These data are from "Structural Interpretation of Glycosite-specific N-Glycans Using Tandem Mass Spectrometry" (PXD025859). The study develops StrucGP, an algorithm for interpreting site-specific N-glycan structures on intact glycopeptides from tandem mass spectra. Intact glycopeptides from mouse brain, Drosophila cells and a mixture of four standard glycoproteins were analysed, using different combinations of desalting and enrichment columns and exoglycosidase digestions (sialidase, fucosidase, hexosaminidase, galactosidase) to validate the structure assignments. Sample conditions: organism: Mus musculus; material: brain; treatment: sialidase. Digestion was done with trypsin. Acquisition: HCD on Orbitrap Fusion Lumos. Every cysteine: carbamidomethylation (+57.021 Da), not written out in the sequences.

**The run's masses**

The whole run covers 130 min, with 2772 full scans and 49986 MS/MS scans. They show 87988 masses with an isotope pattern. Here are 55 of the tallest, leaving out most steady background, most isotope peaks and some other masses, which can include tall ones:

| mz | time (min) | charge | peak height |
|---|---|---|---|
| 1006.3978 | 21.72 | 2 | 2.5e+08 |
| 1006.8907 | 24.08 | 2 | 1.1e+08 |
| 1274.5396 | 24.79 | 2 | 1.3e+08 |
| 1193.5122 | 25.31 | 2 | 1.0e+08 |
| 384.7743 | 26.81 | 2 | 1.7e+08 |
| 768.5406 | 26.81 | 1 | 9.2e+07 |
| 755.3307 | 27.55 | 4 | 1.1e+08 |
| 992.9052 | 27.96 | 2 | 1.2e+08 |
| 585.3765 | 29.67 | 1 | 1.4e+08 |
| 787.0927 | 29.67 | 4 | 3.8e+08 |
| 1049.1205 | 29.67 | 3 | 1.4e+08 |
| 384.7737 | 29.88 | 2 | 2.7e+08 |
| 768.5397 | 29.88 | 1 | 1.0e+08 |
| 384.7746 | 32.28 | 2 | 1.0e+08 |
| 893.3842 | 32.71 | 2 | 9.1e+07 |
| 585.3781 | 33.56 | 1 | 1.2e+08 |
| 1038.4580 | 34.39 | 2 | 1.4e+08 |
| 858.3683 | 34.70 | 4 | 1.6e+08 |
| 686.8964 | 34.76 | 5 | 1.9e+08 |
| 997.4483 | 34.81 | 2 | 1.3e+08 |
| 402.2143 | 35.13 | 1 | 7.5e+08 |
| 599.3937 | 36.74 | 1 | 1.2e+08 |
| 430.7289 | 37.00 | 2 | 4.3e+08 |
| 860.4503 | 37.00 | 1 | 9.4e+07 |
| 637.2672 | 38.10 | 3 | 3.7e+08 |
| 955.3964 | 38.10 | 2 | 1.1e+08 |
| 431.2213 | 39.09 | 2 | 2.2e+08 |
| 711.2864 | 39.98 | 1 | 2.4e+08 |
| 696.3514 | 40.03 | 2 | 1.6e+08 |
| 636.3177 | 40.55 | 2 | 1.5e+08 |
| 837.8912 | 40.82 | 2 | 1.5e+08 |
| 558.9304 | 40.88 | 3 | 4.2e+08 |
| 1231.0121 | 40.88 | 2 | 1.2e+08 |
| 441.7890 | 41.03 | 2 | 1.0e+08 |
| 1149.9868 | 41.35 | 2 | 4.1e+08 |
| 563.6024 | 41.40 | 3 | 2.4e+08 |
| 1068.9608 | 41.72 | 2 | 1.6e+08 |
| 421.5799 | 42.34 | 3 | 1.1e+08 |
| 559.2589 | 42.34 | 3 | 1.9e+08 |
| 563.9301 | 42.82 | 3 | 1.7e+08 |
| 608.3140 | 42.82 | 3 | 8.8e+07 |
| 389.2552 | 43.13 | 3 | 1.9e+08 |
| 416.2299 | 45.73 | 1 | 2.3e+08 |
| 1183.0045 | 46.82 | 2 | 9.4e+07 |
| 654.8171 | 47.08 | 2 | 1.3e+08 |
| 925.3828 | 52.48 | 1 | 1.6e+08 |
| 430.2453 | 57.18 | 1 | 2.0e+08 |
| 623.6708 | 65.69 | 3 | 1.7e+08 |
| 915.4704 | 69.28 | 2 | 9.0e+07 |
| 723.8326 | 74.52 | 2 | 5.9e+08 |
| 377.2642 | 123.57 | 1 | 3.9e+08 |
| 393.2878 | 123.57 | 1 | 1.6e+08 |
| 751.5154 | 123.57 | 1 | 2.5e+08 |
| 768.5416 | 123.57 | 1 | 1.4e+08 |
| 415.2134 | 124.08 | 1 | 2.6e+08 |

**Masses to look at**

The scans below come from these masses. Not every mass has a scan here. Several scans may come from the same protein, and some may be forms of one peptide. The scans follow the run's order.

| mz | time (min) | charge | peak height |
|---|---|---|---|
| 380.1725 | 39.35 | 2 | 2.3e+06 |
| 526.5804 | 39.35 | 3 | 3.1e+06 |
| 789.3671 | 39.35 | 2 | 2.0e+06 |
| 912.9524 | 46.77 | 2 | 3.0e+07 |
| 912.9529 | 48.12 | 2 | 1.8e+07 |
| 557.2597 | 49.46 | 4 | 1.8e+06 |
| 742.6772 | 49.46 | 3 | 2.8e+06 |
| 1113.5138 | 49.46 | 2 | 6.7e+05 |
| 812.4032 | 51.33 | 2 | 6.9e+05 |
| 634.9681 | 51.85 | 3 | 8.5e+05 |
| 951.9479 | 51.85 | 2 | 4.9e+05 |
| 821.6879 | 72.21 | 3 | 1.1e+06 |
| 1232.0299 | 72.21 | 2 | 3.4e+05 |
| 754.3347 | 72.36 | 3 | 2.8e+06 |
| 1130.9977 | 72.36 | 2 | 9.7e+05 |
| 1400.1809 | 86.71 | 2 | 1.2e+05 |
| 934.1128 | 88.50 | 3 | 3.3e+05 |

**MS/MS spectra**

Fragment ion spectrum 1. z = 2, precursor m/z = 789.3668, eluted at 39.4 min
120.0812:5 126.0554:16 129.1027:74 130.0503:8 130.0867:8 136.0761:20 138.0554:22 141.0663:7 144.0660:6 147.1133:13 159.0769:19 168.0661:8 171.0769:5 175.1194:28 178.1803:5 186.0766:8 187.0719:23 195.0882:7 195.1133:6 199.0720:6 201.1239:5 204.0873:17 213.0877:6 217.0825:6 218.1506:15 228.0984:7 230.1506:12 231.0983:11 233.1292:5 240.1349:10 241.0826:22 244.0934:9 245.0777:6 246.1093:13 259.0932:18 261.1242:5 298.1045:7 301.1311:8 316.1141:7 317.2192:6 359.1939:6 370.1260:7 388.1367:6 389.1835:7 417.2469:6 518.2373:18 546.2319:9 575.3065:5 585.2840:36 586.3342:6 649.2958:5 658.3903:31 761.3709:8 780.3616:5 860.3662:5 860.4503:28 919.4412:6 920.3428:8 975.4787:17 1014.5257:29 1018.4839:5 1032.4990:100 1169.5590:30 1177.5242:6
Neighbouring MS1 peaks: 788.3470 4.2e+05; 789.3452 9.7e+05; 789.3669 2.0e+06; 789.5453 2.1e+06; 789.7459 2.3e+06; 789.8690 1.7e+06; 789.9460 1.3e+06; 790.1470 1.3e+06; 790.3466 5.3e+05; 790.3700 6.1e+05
Sequences that fit:
1. TGSYHGDSDLQLER 99%
Protein: Tubulin beta-2A chain (Tubb2a, Q7TMM9) (or a close relative)
Fragment matches:
- 175.1194: y1
- 417.2469: y3
- 658.3903: y5
- 860.4503: y7
- 975.4787: y8
- 1032.4990: y9
- 1169.5590: y10
- 585.2840: y10(2+)
- 159.0769: b2
- 246.1093: b3
- 546.2319: b5
- 920.3428: b9
- 141.0663: b2-H2O
- 228.0984: b3-H2O
- 518.2373: a5
- 780.3616: p-H2O(2+)
- 195.0882: HG internal
- 301.1311: YH internal
- 136.0761: Imm-Y

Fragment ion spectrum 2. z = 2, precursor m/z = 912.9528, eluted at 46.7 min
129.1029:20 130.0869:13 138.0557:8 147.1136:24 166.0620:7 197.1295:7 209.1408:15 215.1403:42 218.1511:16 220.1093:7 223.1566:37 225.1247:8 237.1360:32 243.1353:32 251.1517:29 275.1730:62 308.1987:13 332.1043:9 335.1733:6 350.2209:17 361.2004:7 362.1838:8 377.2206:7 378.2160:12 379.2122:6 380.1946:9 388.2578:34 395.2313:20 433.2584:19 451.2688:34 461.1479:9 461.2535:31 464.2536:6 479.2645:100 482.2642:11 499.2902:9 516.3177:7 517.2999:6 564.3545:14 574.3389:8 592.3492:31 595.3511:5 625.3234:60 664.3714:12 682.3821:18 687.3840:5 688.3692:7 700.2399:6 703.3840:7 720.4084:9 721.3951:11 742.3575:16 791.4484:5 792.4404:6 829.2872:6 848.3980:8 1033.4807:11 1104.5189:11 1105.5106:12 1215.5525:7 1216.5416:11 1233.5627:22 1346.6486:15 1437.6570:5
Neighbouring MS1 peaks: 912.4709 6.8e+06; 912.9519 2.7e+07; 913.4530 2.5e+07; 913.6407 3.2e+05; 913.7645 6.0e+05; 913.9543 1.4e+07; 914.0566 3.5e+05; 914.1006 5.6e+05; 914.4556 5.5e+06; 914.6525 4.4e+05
Sequences that fit:
1. EIVHIQ(deam)AGQCGN(deam)QIGAK 55%
2. EIVHIQ(deam)AGQCGNQ(deam)IGAK 35%
Too few site-determining ions to place the modification firmly.
Protein: Tubulin beta-2A chain (Tubb2a, Q7TMM9) (or a close relative)
Fragment matches (top candidate):
- 147.1136: y1
- 218.1511: y2
- 275.1730: y3
- 388.2578: y4
- 516.3177: y5
- 688.3692: y7
- 848.3980: y8
- 1033.4807: y10
- 1104.5189: y11
- 1233.5627: y12
- 1346.6486: y13
- 742.3575: y14(2+)
- 243.1353: b2
- 479.2645: b4
- 592.3492: b5
- 721.3951: b6
- 1437.6570: b13
- 129.1029: y1-H2O
- 130.0869: y1-NH3
- 499.2902: y5-NH3
- 1216.5416: y12-NH3
- 225.1247: b2-H2O
- 461.2535: b4-H2O
- 574.3389: b5-H2O
- 703.3840: b6-H2O
- 215.1403: a2
- 451.2688: a4
- 564.3545: a5
- 209.1408: VH-CO internal
- 223.1566: HI-CO internal
- 237.1360: VH internal
- 251.1517: HI internal
- 350.2209: IVH internal
- 380.1946: HIQ(deam) internal
- 461.1479: QCGN(deam) internal

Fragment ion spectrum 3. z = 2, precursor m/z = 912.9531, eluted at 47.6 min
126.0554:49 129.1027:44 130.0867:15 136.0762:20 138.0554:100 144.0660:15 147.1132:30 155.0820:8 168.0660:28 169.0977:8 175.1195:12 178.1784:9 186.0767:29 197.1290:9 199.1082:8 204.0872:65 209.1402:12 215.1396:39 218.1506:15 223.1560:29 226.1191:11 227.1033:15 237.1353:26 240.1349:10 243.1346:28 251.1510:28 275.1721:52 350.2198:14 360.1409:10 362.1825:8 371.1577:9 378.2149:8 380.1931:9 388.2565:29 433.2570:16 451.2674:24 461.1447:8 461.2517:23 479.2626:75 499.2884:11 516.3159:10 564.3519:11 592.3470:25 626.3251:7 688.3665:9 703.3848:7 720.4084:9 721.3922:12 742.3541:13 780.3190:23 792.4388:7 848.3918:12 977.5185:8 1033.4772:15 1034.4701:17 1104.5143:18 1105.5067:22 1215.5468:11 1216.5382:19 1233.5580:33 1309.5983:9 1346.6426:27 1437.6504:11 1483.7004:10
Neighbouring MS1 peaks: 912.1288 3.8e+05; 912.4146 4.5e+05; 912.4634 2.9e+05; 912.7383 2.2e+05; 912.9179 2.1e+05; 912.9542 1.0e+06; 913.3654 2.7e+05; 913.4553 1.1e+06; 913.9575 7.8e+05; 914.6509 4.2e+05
Sequences that fit:
1. EIVHIQ(deam)AGQCGN(deam)QIGAK 50%
2. EIVHLQ(deam)AGQCGN(deam)QIGAK 50%
The I/L forms fit the peaks equally well.
Protein: Tubulin beta-2A chain (Tubb2a, Q7TMM9) (or a close relative)
Fragment matches (top candidate):
- 147.1132: y1
- 218.1506: y2
- 275.1721: y3
- 388.2565: y4
- 516.3159: y5
- 688.3665: y7
- 848.3918: y8
- 1033.4772: y10
- 1104.5143: y11
- 1233.5580: y12
- 1346.6426: y13
- 1483.7004: y14
- 742.3541: y14(2+)
- 243.1346: b2
- 479.2626: b4
- 592.3470: b5
- 721.3922: b6
- 1309.5983: b12
- 1437.6504: b13
- 129.1027: y1-H2O
- 130.0867: y1-NH3
- 499.2884: y5-NH3
- 1216.5382: y12-NH3
- 461.2517: b4-H2O
- 703.3848: b6-H2O
- 215.1396: a2
- 451.2674: a4
- 564.3519: a5
- 209.1402: VH-CO internal
- 223.1560: HI-CO internal
- 237.1353: VH internal
- 251.1510: HI internal
- 350.2198: IVH internal
- 380.1931: HIQ(deam) internal
- 461.1447: QCGN(deam) internal

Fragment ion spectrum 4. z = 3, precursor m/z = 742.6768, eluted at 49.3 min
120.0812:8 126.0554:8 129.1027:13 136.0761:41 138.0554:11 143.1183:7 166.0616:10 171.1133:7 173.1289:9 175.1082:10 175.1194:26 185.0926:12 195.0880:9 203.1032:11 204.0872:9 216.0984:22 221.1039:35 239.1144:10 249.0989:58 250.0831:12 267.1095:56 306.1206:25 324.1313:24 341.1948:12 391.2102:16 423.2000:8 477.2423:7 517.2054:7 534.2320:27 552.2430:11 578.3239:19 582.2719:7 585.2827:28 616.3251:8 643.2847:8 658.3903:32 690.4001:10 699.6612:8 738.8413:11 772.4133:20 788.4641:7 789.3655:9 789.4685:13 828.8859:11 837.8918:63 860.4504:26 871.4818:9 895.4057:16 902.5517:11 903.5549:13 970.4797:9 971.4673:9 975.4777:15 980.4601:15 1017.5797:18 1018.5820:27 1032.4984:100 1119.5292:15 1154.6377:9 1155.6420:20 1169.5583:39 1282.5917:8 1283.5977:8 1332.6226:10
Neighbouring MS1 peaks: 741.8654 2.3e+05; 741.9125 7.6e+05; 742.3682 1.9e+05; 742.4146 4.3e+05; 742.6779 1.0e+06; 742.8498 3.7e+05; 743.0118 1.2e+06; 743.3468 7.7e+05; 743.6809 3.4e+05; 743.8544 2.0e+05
Relative to scan 1, this peptide measures about 648.29 Da heavier. The peaks in common include scan 1's y1, y5, y7, y8, y9, y10 and y10(2+).
Sequences that fit:
1. EHGIDPTGSYHGDSDLQLER 99%
Protein: Tubulin beta-2A chain (Tubb2a, Q7TMM9) (or a close relative)
Fragment matches:
- 175.1194: y1
- 658.3903: y5
- 860.4504: y7
- 975.4777: y8
- 1032.4984: y9
- 1169.5583: y10
- 585.2827: y10(2+)
- 1332.6226: y11
- 738.8413: y13(2+)
- 789.3655: y14(2+)
- 837.8918: y15(2+)
- 895.4057: y16(2+)
- 980.4601: y18(2+)
- 699.6612: y19(3+)
- 267.1095: b2
- 324.1313: b3
- 552.2430: b5
- 828.8859: y15-H2O(2+)
- 249.0989: b2-H2O
- 306.1206: b3-H2O
- 534.2320: b5-H2O
- 239.1144: a2
- 143.1183: GI-CO internal
- 171.1133: GI internal
- 195.0880: HG internal
- 423.2000: HGID internal
- 643.2847: PTGSYH internal
- 136.0761: Imm-Y

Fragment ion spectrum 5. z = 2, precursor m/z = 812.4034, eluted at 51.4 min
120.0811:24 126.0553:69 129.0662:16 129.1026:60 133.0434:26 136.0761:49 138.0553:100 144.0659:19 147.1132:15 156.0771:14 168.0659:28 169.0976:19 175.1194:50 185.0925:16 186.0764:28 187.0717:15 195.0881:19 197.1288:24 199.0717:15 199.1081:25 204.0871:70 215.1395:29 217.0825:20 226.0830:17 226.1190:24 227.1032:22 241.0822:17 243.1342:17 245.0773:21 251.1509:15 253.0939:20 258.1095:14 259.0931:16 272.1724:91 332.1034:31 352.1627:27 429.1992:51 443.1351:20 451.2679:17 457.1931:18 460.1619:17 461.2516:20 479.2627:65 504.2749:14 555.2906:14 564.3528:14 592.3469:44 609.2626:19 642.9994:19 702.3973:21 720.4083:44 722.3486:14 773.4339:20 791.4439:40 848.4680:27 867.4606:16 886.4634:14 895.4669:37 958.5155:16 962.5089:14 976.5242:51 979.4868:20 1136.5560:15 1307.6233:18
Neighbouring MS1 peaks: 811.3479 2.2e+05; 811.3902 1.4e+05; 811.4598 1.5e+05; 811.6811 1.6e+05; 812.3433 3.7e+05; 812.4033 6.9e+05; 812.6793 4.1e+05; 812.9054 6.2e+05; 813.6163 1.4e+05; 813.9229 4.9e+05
Sequences that fit:
1. EIVHIQAGQCGNQIG 50%
2. EIVHLQAGQCGNQIG 50%
The I/L forms fit the peaks equally well.
Protein: Tubulin beta-2A chain (Tubb2a, Q7TMM9) (or a close relative)
Fragment matches (top candidate):
- 243.1342: b2
- 479.2627: b4
- 592.3469: b5
- 720.4083: b6
- 791.4439: b7
- 848.4680: b8
- 976.5242: b9
- 1136.5560: b10
- 1307.6233: b12
- 461.2516: b4-H2O
- 702.3973: b6-H2O
- 773.4339: b7-H2O
- 958.5155: b9-H2O
- 215.1395: a2
- 451.2679: a4
- 564.3528: a5
- 332.1034: CGN internal
- 460.1619: QCGN internal
- 133.0434: Imm-C(cam)

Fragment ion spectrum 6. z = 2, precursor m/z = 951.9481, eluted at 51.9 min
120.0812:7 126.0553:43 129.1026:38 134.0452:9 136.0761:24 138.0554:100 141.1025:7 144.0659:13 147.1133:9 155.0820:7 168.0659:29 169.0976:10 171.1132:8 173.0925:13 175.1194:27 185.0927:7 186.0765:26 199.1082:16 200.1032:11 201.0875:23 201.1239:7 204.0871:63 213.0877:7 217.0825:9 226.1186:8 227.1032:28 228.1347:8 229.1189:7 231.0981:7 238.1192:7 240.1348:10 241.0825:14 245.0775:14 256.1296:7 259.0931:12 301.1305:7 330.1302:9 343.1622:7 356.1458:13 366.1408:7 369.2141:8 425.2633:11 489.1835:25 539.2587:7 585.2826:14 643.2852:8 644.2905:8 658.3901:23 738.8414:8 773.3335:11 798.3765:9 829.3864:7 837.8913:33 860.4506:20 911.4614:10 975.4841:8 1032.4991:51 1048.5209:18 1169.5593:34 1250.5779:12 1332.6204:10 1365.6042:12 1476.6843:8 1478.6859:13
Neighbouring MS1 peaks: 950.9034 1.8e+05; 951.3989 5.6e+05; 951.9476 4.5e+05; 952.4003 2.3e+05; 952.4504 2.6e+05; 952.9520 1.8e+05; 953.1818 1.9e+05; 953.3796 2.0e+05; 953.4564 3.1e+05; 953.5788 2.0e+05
Against scan 4, the neutral mass is about 323.13 Da lighter. The peaks in common include scan 4's y7, y8, y9, y10, y10(2+), y11, y13(2+) and y15(2+). Moved by the same mass: that scan's b5 to 229.1189 (b2 here).
Sequences that fit:
1. IDPTGSYHGDSDLQLER 99%
Protein: Tubulin beta-2A chain (Tubb2a, Q7TMM9) (or a close relative)
Fragment matches:
- 175.1194: y1
- 658.3901: y5
- 860.4506: y7
- 975.4841: y8
- 1032.4991: y9
- 1169.5593: y10
- 585.2826: y10(2+)
- 1332.6204: y11
- 1476.6843: y13
- 738.8414: y13(2+)
- 837.8913: y15(2+)
- 229.1189: b2
- 829.3864: y15-NH3(2+)
- 201.1239: a2
- 238.1192: PTG-H2O internal
- 256.1296: PTG internal
- 343.1622: PTGS internal
- 643.2852: PTGSYH internal
- 136.0761: Imm-Y

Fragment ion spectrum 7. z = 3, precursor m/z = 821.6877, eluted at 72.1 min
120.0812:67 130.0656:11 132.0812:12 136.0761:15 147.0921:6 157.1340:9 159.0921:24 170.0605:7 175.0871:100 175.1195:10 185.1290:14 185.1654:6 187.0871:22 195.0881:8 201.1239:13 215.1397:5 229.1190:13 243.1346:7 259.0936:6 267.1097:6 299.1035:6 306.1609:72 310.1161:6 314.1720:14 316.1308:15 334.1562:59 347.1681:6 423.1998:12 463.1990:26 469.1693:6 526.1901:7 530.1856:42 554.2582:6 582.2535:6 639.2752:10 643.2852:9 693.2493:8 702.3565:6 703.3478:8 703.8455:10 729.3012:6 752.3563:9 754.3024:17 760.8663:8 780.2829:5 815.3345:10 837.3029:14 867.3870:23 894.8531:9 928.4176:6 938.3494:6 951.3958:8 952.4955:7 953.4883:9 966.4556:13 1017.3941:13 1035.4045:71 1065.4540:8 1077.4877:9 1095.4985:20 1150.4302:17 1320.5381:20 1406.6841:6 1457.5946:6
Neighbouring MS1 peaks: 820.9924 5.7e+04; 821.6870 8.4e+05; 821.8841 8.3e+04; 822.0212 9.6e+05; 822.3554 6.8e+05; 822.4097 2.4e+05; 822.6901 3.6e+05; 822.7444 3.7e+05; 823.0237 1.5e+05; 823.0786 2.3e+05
Sequences that fit:
1. FWEVISDEHGIDPTGSYHGDSD 99%
Protein: Tubulin beta-2A chain (Tubb2a, Q7TMM9) (or a close relative)
Fragment matches:
- 530.1856: y5
- 693.2493: y6
- 780.2829: y7
- 837.3029: y8
- 938.3494: y9
- 1035.4045: y10
- 1150.4302: y11
- 1320.5381: y13
- 1457.5946: y14
- 729.3012: y14(2+)
- 894.8531: y17(2+)
- 951.3958: y18(2+)
- 1065.4540: y20(2+)
- 334.1562: b2
- 463.1990: b3
- 1017.3941: y10-H2O
- 306.1609: a2
- 195.0881: HG internal
- 201.1239: IS internal
- 229.1190: EV internal
- 267.1097: EH internal
- 310.1161: HGD internal
- 316.1308: WE internal
- 423.1998: HGID internal
- 469.1693: SDEH internal
- 643.2852: PTGSYH internal
- 120.0812: Imm-F
- 136.0761: Imm-Y
- 159.0921: Imm-W

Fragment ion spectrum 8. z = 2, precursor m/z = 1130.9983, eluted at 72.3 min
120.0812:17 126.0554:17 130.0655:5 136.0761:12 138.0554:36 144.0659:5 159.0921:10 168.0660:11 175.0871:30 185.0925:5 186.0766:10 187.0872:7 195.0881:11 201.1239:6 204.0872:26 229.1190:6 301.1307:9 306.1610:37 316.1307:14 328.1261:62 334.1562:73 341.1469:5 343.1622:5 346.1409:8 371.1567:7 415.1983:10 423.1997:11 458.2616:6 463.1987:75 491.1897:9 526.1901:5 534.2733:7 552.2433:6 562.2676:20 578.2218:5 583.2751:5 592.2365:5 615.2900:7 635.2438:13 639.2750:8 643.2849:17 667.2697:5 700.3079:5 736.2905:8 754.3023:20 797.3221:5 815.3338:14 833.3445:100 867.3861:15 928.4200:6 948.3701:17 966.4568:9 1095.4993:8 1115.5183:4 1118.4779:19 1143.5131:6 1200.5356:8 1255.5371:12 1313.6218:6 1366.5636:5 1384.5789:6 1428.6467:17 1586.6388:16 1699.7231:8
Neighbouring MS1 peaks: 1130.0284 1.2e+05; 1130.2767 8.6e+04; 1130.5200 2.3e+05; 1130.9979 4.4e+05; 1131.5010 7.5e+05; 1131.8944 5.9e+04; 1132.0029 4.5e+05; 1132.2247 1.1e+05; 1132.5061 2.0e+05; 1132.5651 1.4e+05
Against scan 7, the neutral mass is about 202.06 Da lighter. The peaks in common include scan 7's b2 and b3. Moved by the same mass: scan 7's y5 to 328.1261 (y3 here), y6 to 491.1897 (y4 here), y7 to 578.2218 (y5 here), y8 to 635.2438 (y6 here), y9 to 736.2905 (y7 here).
Sequences that fit:
1. FWEVISDEHGIDPTGSYHGD 99%
Protein: Tubulin beta-2A chain (Tubb2a, Q7TMM9) (or a close relative)
Fragment matches:
- 328.1261: y3
- 491.1897: y4
- 578.2218: y5
- 635.2438: y6
- 736.2905: y7
- 833.3445: y8
- 948.3701: y9
- 1118.4779: y11
- 1255.5371: y12
- 1384.5789: y13
- 1586.6388: y15
- 1699.7231: y16
- 334.1562: b2
- 463.1987: b3
- 562.2676: b4
- 1143.5131: b9
- 1200.5356: b10
- 1313.6218: b11
- 1428.6467: b12
- 815.3338: y8-H2O
- 1366.5636: y13-H2O
- 306.1610: a2
- 534.2733: a4
- 1115.5183: a9
- 195.0881: HG internal
- 201.1239: IS internal
- 229.1190: EV internal
- 301.1307: YH internal
- 316.1307: WE internal
- 343.1622: PTGS internal
- 371.1567: DPTG internal
- 415.1983: WEV internal
- 423.1997: HGID internal
- 643.2849: PTGSYH internal
- 120.0812: Imm-F
- 136.0761: Imm-Y
- 159.0921: Imm-W

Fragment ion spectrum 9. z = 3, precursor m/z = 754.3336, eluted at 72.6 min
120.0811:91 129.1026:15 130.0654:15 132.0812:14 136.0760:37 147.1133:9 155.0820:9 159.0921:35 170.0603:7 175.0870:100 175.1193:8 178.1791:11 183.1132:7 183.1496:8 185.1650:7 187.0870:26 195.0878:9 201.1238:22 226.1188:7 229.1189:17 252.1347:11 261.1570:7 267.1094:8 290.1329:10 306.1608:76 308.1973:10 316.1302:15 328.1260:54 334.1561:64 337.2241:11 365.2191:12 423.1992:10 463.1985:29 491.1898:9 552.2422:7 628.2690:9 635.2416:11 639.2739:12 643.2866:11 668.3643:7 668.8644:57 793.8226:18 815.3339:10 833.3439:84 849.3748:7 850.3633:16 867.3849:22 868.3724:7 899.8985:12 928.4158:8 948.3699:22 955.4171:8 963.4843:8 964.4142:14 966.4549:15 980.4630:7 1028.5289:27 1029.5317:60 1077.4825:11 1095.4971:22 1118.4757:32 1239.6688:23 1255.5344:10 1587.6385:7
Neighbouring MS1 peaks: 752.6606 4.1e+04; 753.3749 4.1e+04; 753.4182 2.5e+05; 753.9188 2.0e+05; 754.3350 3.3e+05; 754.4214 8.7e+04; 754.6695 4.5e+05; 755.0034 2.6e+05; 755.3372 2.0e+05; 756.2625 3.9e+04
The same neutral mass as scan 8, in a different charge state and at about the same time. The peaks in common include scan 8's b3, y3, y4, y6, y8, y9, y11 and y12.
Sequences that fit:
1. FWEVISDEHGIDPTGSYHGD 99%
Protein: Tubulin beta-2A chain (Tubb2a, Q7TMM9) (or a close relative)
Fragment matches:
- 328.1260: y3
- 491.1898: y4
- 635.2416: y6
- 833.3439: y8
- 948.3699: y9
- 1118.4757: y11
- 1255.5344: y12
- 628.2690: y12(2+)
- 793.8226: y15(2+)
- 850.3633: y16(2+)
- 899.8985: y17(2+)
- 964.4142: y18(2+)
- 643.2866: y18(3+)
- 334.1561: b2
- 463.1985: b3
- 815.3339: y8-H2O
- 955.4171: y18-H2O(2+)
- 306.1608: a2
- 183.1132: IS-H2O internal
- 195.0878: HG internal
- 201.1238: IS internal
- 229.1189: EV internal
- 267.1094: EH internal
- 316.1302: WE internal
- 423.1992: HGID internal
- 120.0811: Imm-F
- 136.0760: Imm-Y
- 159.0921: Imm-W

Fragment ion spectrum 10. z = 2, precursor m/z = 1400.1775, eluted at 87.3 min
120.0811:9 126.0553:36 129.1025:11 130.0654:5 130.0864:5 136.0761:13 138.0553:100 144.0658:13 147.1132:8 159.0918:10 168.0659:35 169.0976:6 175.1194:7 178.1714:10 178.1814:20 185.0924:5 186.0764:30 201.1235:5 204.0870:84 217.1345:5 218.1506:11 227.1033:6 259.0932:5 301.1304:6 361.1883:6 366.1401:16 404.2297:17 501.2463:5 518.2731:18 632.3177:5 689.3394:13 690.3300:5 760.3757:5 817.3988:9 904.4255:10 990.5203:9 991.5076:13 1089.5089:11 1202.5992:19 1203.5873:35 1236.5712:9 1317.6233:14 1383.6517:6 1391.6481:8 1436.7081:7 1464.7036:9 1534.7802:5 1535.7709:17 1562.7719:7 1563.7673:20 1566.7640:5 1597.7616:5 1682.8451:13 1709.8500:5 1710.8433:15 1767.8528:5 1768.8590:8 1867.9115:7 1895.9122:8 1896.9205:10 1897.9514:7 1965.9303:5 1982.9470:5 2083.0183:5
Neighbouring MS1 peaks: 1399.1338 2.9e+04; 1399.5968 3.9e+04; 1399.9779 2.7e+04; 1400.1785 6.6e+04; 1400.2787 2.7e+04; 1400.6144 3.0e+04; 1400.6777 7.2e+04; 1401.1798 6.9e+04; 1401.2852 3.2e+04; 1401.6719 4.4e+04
Sequences that fit:
1. SGPFGQIFRPDN(deam)FVFGQSGAGNNWAK 90%
2. SGPFGQ(deam)IFRPDNFVFGQSGAGNNWAK 10%
Too few site-determining ions to place the modification firmly.
Protein: Tubulin beta-2A chain (Tubb2a, Q7TMM9) (or a close relative)
Fragment matches (top candidate):
- 147.1132: y1
- 218.1506: y2
- 404.2297: y3
- 518.2731: y4
- 632.3177: y5
- 689.3394: y6
- 760.3757: y7
- 817.3988: y8
- 904.4255: y9
- 1089.5089: y11
- 1236.5712: y12
- 1965.9303: y18
- 990.5203: b9
- 1202.5992: b11
- 1317.6233: b12
- 1464.7036: b13
- 1563.7673: b14
- 1710.8433: b15
- 1767.8528: b16
- 1895.9122: b17
- 1982.9470: b18
- 129.1025: y1-H2O
- 130.0864: y1-NH3
- 201.1235: y2-NH3
- 501.2463: y4-NH3
- 1436.7081: a13
- 1535.7709: a14
- 1682.8451: a15
- 1867.9115: a17
- 1391.6481: p-NH3(2+)
- 120.0811: Imm-F
- 159.0918: Imm-W
- 1768.8590: b16 iso1
- 1896.9205: b17 iso1

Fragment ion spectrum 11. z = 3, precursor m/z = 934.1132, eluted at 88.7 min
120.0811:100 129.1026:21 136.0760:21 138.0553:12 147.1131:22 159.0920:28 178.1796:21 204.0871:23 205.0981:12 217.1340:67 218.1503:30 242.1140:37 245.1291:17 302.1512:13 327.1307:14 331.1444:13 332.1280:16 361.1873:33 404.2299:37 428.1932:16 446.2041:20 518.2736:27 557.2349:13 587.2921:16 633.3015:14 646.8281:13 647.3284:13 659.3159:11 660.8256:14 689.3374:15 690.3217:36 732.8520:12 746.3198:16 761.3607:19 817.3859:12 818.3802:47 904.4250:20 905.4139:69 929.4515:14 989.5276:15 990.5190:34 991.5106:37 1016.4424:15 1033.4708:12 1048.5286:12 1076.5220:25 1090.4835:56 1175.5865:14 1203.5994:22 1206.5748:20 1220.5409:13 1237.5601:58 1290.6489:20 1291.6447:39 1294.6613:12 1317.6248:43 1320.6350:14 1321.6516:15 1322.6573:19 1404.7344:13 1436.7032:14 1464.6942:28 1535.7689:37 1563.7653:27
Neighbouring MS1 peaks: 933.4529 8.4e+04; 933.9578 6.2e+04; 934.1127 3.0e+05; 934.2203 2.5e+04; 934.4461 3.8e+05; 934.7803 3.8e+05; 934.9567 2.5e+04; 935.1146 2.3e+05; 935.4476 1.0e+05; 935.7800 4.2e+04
Relative to scan 10, this peptide measures about 0.98 Da heavier. The peaks in common include that scan's b12, b13, b14, y1, y2, y3 and y4. Moved by the same mass: that scan's b9 to 991.5106, y5 to 633.3015, y6 to 690.3217, y7 to 761.3607, y8 to 818.3802.
Sequences that fit:
1. SGPFGQ(deam)IFRPDNFVFGQSGAGN(deam)NWAK 65%
2. SGPFGQIFRPDN(deam)FVFGQSGAGN(deam)NWAK 20%
3. SGPFGQ(deam)IFRPDNFVFGQSGAGNN(deam)WAK 10%
Too few site-determining ions to place the modification firmly.
Protein: Tubulin beta-2A chain (Tubb2a, Q7TMM9) (or a close relative)
Fragment matches (top candidate):
- 147.1131: y1
- 218.1503: y2
- 404.2299: y3
- 518.2736: y4
- 633.3015: y5
- 690.3217: y6
- 761.3607: y7
- 818.3802: y8
- 905.4139: y9
- 1033.4708: y10
- 1090.4835: y11
- 1237.5601: y12
- 1206.5748: y22(2+)
- 242.1140: b3
- 446.2041: b5
- 991.5106: b9
- 1317.6248: b12
- 659.3159: b12(2+)
- 1464.6942: b13
- 732.8520: b13(2+)
- 1563.7653: b14
- 129.1026: y1-H2O
- 1016.4424: y10-NH3
- 1220.5409: y12-NH3
- 428.1932: b5-H2O
- 557.2349: b6-H2O
- 817.3859: b8-H2O
- 1436.7032: a13
- 1535.7689: a14
- 205.0981: FG internal
- 217.1340: PF-CO internal
- 245.1291: PF internal
- 302.1512: GPF internal
- 327.1307: PDN internal
- 361.1873: NFV internal
- 120.0811: Imm-F
- 159.0920: Imm-W

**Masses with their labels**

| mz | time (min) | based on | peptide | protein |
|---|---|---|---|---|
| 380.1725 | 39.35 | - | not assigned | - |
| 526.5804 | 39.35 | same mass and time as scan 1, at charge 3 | TGSYHGDSDLQLER | Tubb2a (or a close relative) |
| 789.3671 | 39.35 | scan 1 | TGSYHGDSDLQLER | Tubb2a (or a close relative) |
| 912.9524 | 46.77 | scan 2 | EIVHIQ(deam)AGQCGN(deam)QIGAK (site uncertain) | Tubb2a (or a close relative) |
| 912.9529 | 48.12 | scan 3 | EIVHIQ(deam)AGQCGN(deam)QIGAK (I or L uncertain) | Tubb2a (or a close relative) |
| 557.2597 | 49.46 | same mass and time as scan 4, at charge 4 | EHGIDPTGSYHGDSDLQLER | Tubb2a (or a close relative) |
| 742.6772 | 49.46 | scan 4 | EHGIDPTGSYHGDSDLQLER | Tubb2a (or a close relative) |
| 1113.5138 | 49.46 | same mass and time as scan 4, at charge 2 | EHGIDPTGSYHGDSDLQLER | Tubb2a (or a close relative) |
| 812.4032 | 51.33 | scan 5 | EIVHIQAGQCGNQIG (I or L uncertain) | Tubb2a (or a close relative) |
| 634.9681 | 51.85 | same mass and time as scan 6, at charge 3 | IDPTGSYHGDSDLQLER | Tubb2a (or a close relative) |
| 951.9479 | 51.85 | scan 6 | IDPTGSYHGDSDLQLER | Tubb2a (or a close relative) |
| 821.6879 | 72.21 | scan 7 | FWEVISDEHGIDPTGSYHGDSD | Tubb2a (or a close relative) |
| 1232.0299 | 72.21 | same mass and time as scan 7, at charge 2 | FWEVISDEHGIDPTGSYHGDSD | Tubb2a (or a close relative) |
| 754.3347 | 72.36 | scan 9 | FWEVISDEHGIDPTGSYHGD | Tubb2a (or a close relative) |
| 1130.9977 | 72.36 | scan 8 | FWEVISDEHGIDPTGSYHGD | Tubb2a (or a close relative) |
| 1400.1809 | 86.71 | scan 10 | SGPFGQIFRPDN(deam)FVFGQSGAGNNWAK (site uncertain) | Tubb2a (or a close relative) |
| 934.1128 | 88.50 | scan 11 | SGPFGQ(deam)IFRPDNFVFGQSGAGN(deam)NWAK (site uncertain) | Tubb2a (or a close relative) |

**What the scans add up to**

- Scans 1, 2, 3, 4, 5, 6, 7, 8, 9, 10 and 11: 8 peptides of Tubulin beta-2A chain (Tubb2a, Q7TMM9). These scans cover residues 3-46 and 78-103 of its 445 residues. Each could also come from a close relative.